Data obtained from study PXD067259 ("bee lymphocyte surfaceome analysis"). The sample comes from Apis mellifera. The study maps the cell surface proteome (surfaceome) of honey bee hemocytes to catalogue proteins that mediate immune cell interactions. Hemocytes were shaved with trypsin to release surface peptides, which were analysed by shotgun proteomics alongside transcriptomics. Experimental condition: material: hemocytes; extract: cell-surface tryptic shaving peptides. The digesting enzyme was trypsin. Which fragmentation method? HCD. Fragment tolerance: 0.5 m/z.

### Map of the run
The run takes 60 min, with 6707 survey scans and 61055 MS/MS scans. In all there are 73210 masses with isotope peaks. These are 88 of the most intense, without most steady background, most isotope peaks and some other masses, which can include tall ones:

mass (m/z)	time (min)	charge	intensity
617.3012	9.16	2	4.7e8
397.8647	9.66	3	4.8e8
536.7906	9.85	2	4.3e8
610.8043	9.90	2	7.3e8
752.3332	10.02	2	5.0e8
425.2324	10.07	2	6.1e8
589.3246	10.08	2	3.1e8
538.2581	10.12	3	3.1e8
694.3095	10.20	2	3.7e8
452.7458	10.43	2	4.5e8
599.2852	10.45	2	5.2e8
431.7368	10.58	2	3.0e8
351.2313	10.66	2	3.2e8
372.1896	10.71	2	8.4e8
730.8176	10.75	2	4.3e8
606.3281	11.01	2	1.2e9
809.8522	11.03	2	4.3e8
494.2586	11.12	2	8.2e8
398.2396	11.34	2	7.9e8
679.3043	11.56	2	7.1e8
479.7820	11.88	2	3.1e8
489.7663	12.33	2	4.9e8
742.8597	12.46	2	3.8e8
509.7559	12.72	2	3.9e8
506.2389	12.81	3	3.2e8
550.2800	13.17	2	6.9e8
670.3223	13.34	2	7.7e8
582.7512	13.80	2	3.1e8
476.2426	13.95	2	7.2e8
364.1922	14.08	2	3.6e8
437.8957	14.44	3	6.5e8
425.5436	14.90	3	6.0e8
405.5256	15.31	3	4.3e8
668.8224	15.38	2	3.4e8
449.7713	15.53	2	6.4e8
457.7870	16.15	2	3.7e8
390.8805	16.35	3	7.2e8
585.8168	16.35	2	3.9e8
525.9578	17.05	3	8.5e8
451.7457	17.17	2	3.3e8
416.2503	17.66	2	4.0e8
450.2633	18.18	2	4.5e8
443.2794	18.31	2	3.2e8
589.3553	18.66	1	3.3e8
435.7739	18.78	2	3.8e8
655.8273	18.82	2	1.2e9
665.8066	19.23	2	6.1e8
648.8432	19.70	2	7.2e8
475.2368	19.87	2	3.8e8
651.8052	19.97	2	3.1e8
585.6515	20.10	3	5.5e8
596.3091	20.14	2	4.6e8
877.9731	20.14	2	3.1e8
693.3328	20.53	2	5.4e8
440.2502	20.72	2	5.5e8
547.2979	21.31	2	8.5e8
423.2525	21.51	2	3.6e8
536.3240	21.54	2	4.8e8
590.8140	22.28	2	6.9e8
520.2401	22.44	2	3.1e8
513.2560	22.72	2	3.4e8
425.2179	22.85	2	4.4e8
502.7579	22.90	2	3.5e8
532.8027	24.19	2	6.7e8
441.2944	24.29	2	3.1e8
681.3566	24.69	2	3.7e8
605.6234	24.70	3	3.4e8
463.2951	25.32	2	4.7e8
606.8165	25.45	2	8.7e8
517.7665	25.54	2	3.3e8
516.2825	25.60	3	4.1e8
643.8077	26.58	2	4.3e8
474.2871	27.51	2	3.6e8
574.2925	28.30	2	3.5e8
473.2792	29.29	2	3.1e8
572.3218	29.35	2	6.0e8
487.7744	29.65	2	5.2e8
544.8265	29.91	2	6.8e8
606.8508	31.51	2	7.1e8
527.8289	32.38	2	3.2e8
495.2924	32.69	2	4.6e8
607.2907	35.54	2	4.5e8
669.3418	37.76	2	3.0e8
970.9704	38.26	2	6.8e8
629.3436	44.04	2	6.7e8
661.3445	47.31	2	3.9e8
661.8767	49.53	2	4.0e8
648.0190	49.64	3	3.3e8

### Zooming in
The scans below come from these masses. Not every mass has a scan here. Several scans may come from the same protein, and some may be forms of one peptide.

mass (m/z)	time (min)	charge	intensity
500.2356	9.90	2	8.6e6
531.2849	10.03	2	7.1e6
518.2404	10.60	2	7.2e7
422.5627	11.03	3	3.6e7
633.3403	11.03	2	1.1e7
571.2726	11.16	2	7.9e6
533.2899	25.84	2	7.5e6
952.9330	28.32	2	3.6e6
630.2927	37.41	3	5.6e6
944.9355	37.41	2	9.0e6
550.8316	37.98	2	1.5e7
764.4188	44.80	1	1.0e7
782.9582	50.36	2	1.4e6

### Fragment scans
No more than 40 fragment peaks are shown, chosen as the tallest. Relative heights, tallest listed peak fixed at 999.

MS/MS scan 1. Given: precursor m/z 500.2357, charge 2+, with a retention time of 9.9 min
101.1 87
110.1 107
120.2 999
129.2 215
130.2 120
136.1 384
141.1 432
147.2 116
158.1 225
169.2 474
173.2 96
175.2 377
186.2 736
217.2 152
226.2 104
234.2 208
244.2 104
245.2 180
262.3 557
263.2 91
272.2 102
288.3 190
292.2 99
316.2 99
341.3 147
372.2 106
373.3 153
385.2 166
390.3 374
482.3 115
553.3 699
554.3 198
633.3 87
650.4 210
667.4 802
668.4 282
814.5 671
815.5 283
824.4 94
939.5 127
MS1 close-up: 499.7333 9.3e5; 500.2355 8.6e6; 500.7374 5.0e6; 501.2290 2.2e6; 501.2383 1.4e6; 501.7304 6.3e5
Peak annotations: 175.2 (y1 +R) | 262.3 (y2 +S) | 390.3 (y3 +Q) | 553.3 (y4 +Y) | 667.4 (y5 +N) | 814.5 (y6 +F) | 186.2 (b2 +AN) | 244.2 (y2-H2O) | 245.2 (y2-NH3) | 373.3 (y3-NH3) | 650.4 (y5-NH3) | 169.2 (b2-NH3) | 316.2 (b3-NH3) | 158.1 (a2 or y1-NH3) | 120.2 (F immonium) | 136.1 (Y immonium) | 554.3 (y4 13C) | 668.4 (y5 13C) | 815.5 (y6 13C)
Suggested sequence: ANFNYQSR
Confidence: secure
Protein: Dolichyl-diphosphooligosaccharide--protein glycosyltransferase subunit 2 (LOC412045, A0A7M7LQ41)

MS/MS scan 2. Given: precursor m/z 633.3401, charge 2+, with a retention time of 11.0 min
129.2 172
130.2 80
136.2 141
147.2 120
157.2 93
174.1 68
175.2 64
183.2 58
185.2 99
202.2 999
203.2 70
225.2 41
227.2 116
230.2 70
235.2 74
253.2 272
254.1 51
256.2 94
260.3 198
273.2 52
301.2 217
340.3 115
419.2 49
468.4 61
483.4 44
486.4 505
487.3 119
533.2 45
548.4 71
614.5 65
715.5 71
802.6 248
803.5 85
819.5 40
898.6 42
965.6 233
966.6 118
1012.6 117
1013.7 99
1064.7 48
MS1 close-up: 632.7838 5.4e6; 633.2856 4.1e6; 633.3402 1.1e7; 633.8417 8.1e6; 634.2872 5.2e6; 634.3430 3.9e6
Peak annotations: 147.2 (y1 +K) | 260.3 (y2 +I) | 486.4 (y4 +PE) | 614.5 (y5 +K) | 715.5 (y6 +T) | 802.6 (y7 +S) | 965.6 (y8 +Y) | 483.4 (y8²⁺) | 1064.7 (y9 +V) | 202.2 (b2 +SN) | 301.2 (b3 +V) | 129.2 (y1-H2O) | 468.4 (y4-H2O) | 185.2 (b2-NH3) | 533.2 (b5-H2O) | 174.1 (a2) | 273.2 (a3) | 136.2 (Y immonium) | 487.3 (y4 13C) | 803.5 (y7 13C) | 966.6 (y8 13C)
Suggested sequence: SNVYSTKPEIK
Confidence: secure
Protein: Dolichyl-diphosphooligosaccharide--protein glycosyltransferase subunit 2 (LOC412045, A0A7M7LQ41)

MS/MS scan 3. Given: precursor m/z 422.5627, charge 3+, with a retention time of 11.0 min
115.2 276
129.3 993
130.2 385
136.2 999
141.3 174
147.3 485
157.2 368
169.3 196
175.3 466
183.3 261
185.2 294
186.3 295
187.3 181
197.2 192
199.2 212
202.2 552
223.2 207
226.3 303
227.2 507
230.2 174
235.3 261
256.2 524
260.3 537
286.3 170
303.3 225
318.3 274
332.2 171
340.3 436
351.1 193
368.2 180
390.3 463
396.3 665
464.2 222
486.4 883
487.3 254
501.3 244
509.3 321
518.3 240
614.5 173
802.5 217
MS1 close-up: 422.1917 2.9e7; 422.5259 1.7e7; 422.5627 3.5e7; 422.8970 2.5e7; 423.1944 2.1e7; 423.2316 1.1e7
Same neutral mass as scan 2, at another charge and at about the same time. Recurring here: that scan's b2, y1, y2, y4, y5 and y7.
Peak annotations: 147.3 (y1 +K) | 260.3 (y2 +I) | 486.4 (y4 +PE) | 614.5 (y5 +K) | 802.5 (y7 +ST) | 202.2 (b2 +SN) | 464.2 (b4 +VY) | 129.3 (y1-H2O) | 185.2 (b2-NH3) | 136.2 (Y immonium) | 487.3 (y4 13C)
Suggested sequence: SNVYSTKPEIK
Confidence: secure
Protein: Dolichyl-diphosphooligosaccharide--protein glycosyltransferase subunit 2 (LOC412045, A0A7M7LQ41)

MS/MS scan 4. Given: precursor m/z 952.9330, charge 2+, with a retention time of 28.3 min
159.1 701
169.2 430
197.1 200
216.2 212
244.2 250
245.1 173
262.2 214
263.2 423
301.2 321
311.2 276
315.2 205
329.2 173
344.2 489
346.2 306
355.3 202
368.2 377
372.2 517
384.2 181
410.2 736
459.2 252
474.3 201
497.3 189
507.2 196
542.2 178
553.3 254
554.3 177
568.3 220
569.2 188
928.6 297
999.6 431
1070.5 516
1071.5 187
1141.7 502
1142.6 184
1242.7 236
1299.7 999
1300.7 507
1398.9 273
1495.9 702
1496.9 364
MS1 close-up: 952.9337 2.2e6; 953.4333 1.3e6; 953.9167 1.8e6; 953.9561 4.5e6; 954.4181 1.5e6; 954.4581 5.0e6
Peak annotations: 262.2 (y2 +SR) | 553.3 (y4 +YQ) | 928.6 (y7 +NFN) | 999.6 (y8 +A) | 1070.5 (y9 +A) | 1141.7 (y10 +A) | 1242.7 (y11 +T) | 1299.7 (y12 +G) | 1398.9 (y13 +V) | 1495.9 (y14 +P) | 263.2 (b2 +FD) | 410.2 (b3 +M(+15.99)) | 507.2 (b4 +P) | 244.2 (y2-H2O) | 1071.5 (y9 13C) | 1142.6 (y10 13C) | 1300.7 (y12 13C) | 1496.9 (y14 13C)
Suggested sequence: FDM(+15.99)PVGTAAANFNYQSR
Confidence: secure
Protein: Dolichyl-diphosphooligosaccharide--protein glycosyltransferase subunit 2 (LOC412045, A0A7M7LQ41)

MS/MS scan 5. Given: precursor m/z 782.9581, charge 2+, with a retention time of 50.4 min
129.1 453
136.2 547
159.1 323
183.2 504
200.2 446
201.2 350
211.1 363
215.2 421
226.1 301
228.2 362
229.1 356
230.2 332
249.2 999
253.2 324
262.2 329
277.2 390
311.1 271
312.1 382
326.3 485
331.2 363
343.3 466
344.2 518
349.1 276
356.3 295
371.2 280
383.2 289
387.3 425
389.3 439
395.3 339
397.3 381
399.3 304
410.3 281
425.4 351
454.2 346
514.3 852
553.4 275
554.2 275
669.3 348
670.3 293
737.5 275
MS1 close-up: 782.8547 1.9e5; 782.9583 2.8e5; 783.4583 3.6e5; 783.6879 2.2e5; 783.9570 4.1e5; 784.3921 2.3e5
Peak annotations: 389.3 (y4) | 425.4 (y8²⁺) | 277.2 (b2 +YL) | 129.1 (y1-H2O) | 371.2 (y4-H2O) | 249.2 (a2)
Suggested sequence: YLVGLGIVTFLAGNK
Confidence: uncertain
Protein: Dolichyl-diphosphooligosaccharide--protein glycosyltransferase subunit 2 (LOC412045, A0A7M7LQ41), if the peptide is right

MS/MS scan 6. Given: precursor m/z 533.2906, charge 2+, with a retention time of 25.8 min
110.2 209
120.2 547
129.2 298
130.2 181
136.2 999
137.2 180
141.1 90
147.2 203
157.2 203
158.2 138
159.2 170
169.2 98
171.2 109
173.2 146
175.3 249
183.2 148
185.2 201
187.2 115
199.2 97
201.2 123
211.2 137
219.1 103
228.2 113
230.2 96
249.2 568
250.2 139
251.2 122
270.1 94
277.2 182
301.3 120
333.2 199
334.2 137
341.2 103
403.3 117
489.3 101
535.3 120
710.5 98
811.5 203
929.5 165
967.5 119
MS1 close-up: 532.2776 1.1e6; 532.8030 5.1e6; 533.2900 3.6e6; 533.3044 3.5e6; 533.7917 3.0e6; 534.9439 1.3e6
Peak annotations: no assignments
Suggested sequence: unassigned

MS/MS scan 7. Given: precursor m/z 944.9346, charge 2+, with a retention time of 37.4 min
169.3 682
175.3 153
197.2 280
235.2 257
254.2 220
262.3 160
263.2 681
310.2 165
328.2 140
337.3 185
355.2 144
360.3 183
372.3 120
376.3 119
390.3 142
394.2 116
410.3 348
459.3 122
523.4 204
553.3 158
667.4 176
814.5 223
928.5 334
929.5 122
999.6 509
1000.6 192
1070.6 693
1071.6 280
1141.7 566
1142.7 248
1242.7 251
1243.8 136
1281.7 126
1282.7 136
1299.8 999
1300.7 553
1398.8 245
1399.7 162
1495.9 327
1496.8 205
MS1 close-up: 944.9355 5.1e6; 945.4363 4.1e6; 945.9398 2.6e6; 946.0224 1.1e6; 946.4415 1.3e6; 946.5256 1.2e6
Compared with scan 4, this peptide measures about 16.00 Da lighter. Shared peaks include that scan's y7, y8, y9, y10, y11, y12, y13 and y14. Moved by the same mass: that scan's b3 to 394.2.
Peak annotations: 175.3 (y1 +R) | 262.3 (y2 +S) | 390.3 (y3 +Q) | 553.3 (y4 +Y) | 667.4 (y5 +N) | 814.5 (y6 +F) | 928.5 (y7 +N) | 999.6 (y8 +A) | 1070.6 (y9 +A) | 1141.7 (y10 +A) | 1242.7 (y11 +T) | 1299.8 (y12 +G) | 1398.8 (y13 +V) | 1495.9 (y14 +P) | 263.2 (b2 +FD) | 394.2 (b3 +M) | 372.3 (y3-H2O) | 1281.7 (y12-H2O) | 1282.7 (y12-NH3) | 376.3 (b3-H2O) | 235.2 (a2) | 929.5 (y7 13C) | 1000.6 (y8 13C) | 1071.6 (y9 13C) | 1142.7 (y10 13C) | 1243.8 (y11 13C) | 1300.7 (y12 13C) | 1399.7 (y13 13C) | 1496.8 (y14 13C)
Suggested sequence: FDMPVGTAAANFNYQSR
Confidence: secure
Protein: Dolichyl-diphosphooligosaccharide--protein glycosyltransferase subunit 2 (LOC412045, A0A7M7LQ41)

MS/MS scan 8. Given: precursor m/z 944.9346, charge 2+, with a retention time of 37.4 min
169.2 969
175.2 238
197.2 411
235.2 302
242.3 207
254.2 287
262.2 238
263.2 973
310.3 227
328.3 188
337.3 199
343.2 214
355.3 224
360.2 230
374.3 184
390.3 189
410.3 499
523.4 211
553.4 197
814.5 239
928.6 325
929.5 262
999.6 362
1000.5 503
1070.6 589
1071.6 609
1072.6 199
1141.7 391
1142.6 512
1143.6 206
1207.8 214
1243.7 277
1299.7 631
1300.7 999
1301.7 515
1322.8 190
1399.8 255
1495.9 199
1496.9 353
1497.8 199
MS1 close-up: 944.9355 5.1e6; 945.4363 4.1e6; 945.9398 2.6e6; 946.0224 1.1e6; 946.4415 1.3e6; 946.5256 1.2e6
The same precursor as scan 7 and at about the same time. Recurring here: that scan's y4, y6, y7, y8, y9, y10, y12 and y14.
Peak annotations: 175.2 (y1 +R) | 262.2 (y2 +S) | 390.3 (y3 +Q) | 553.4 (y4 +Y) | 814.5 (y6 +FN) | 928.6 (y7 +N) | 999.6 (y8 +A) | 1070.6 (y9 +A) | 1141.7 (y10 +A) | 1299.7 (y12 +GT) | 1495.9 (y14 +PV) | 263.2 (b2 +FD) | 235.2 (a2)
Suggested sequence: FDMPVGTAAANFNYQSR
Confidence: secure
Protein: Dolichyl-diphosphooligosaccharide--protein glycosyltransferase subunit 2 (LOC412045, A0A7M7LQ41)

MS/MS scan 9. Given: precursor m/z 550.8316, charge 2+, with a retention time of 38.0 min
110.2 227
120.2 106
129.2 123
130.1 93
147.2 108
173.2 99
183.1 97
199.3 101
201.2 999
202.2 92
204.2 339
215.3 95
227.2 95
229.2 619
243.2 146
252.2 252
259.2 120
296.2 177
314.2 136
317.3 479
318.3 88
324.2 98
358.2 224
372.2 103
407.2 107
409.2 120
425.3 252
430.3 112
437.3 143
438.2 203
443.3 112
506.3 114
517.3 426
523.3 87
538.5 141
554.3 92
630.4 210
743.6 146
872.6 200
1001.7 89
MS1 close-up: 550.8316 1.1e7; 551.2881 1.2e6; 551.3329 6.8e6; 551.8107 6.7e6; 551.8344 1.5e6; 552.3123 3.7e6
Peak annotations: 147.2 (y1 +K) | 204.2 (y2 +G) | 317.3 (y3 +I) | 430.3 (y4 +I) | 517.3 (y5 +S) | 259.2 (y5²⁺) | 630.4 (y6 +I) | 743.6 (y7 +L) | 872.6 (y8 +E) | 1001.7 (y9 +E) | 229.2 (b2 +VE) | 358.2 (b3 +E) | 129.2 (y1-H2O) | 201.2 (a2) | 443.3 (a4)
Suggested sequence: VEELISIIGK
Confidence: secure
Protein: Acyl-CoA-binding protein (411272, A0A7M7GWC9)

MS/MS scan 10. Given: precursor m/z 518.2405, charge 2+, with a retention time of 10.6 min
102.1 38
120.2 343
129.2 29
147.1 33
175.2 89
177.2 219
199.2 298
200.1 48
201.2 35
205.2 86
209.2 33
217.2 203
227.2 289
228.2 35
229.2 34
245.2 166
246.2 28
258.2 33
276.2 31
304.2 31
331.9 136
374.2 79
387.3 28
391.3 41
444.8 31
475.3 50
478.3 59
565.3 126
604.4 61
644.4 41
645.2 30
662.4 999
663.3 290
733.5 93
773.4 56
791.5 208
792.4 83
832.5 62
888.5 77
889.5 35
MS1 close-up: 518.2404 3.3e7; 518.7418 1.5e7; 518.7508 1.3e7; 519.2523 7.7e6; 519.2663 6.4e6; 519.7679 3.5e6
Peak annotations: 175.2 (y1 +R) | 304.2 (y2 +E) | 391.3 (y3 +S) | 478.3 (y4 +S) | 565.3 (y5 +S) | 662.4 (y6 +P) | 331.9 (y6²⁺) | 791.5 (y7 +E) | 888.5 (y8 +P) | 444.8 (y8²⁺) | 245.2 (b2 +FP) | 644.4 (y6-H2O) | 773.4 (y7-H2O) | 227.2 (b2-H2O) | 217.2 (a2) | 663.3 (y6 13C) | 792.4 (y7 13C) | 889.5 (y8 13C)
Suggested sequence: FPEPSSSER
Confidence: secure
Protein: Dolichyl-diphosphooligosaccharide--protein glycosyltransferase subunit 2 (LOC412045, A0A7M7LQ41)

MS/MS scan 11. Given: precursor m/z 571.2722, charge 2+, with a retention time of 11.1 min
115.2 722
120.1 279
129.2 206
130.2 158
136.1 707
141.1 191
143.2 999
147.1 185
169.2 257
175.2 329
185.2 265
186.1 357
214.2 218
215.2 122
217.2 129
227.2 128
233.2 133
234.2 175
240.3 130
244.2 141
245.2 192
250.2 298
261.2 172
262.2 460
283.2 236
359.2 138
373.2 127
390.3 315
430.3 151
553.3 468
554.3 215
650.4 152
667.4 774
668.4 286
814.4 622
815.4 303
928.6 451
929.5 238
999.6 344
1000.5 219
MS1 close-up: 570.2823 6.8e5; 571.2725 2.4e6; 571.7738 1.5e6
Relative to scan 1, this peptide measures about 142.07 Da heavier. The peaks in common include that scan's y1, y2, y3, y4, y5 and y6.
Peak annotations: 175.2 (y1 +R) | 262.2 (y2 +S) | 390.3 (y3 +Q) | 553.3 (y4 +Y) | 667.4 (y5 +N) | 814.4 (y6 +F) | 928.6 (y7 +N) | 999.6 (y8 +A) | 143.2 (b2 +AA) | 214.2 (b3 +A) | 244.2 (y2-H2O) | 245.2 (y2-NH3) | 373.2 (y3-NH3) | 650.4 (y5-NH3) | 115.2 (a2) | 186.1 (a3) | 120.1 (F immonium) | 136.1 (Y immonium) | 554.3 (y4 13C) | 668.4 (y5 13C) | 815.4 (y6 13C) | 929.5 (y7 13C) | 1000.5 (y8 13C)
Suggested sequence: AAANFNYQSR
Confidence: secure
Protein: Dolichyl-diphosphooligosaccharide--protein glycosyltransferase subunit 2 (LOC412045, A0A7M7LQ41)

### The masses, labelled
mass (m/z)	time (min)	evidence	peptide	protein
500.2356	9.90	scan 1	ANFNYQSR	Dolichyl-diphosphooligosaccharide--protein glycosyltransferase subunit 2 (A0A7M7LQ41)
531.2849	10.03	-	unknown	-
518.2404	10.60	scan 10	FPEPSSSER	Dolichyl-diphosphooligosaccharide--protein glycosyltransferase subunit 2 (A0A7M7LQ41)
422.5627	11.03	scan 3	SNVYSTKPEIK	Dolichyl-diphosphooligosaccharide--protein glycosyltransferase subunit 2 (A0A7M7LQ41)
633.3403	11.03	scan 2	SNVYSTKPEIK	Dolichyl-diphosphooligosaccharide--protein glycosyltransferase subunit 2 (A0A7M7LQ41)
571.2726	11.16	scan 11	AAANFNYQSR	Dolichyl-diphosphooligosaccharide--protein glycosyltransferase subunit 2 (A0A7M7LQ41)
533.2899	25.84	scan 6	unknown	-
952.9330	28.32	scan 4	FDM(+15.99)PVGTAAANFNYQSR	Dolichyl-diphosphooligosaccharide--protein glycosyltransferase subunit 2 (A0A7M7LQ41)
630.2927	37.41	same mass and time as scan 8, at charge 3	FDMPVGTAAANFNYQSR	Dolichyl-diphosphooligosaccharide--protein glycosyltransferase subunit 2 (A0A7M7LQ41)
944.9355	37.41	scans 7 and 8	FDMPVGTAAANFNYQSR	Dolichyl-diphosphooligosaccharide--protein glycosyltransferase subunit 2 (A0A7M7LQ41)
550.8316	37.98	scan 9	VEELISIIGK	Acyl-CoA-binding protein (A0A7M7GWC9)
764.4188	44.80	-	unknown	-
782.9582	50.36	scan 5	YLVGLGIVTFLAGNK (only a guess)	Dolichyl-diphosphooligosaccharide--protein glycosyltransferase subunit 2 (A0A7M7LQ41), if the peptide is right

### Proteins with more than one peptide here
- Scans 1, 2, 3, 4, 7, 8, 10 and 11: 5 peptides of Dolichyl-diphosphooligosaccharide--protein glycosyltransferase subunit 2 (LOC412045, A0A7M7LQ41). These scans cover residues 495-511, 539-547 and 558-568 of its 672 residues. Scan 5 may belong here too.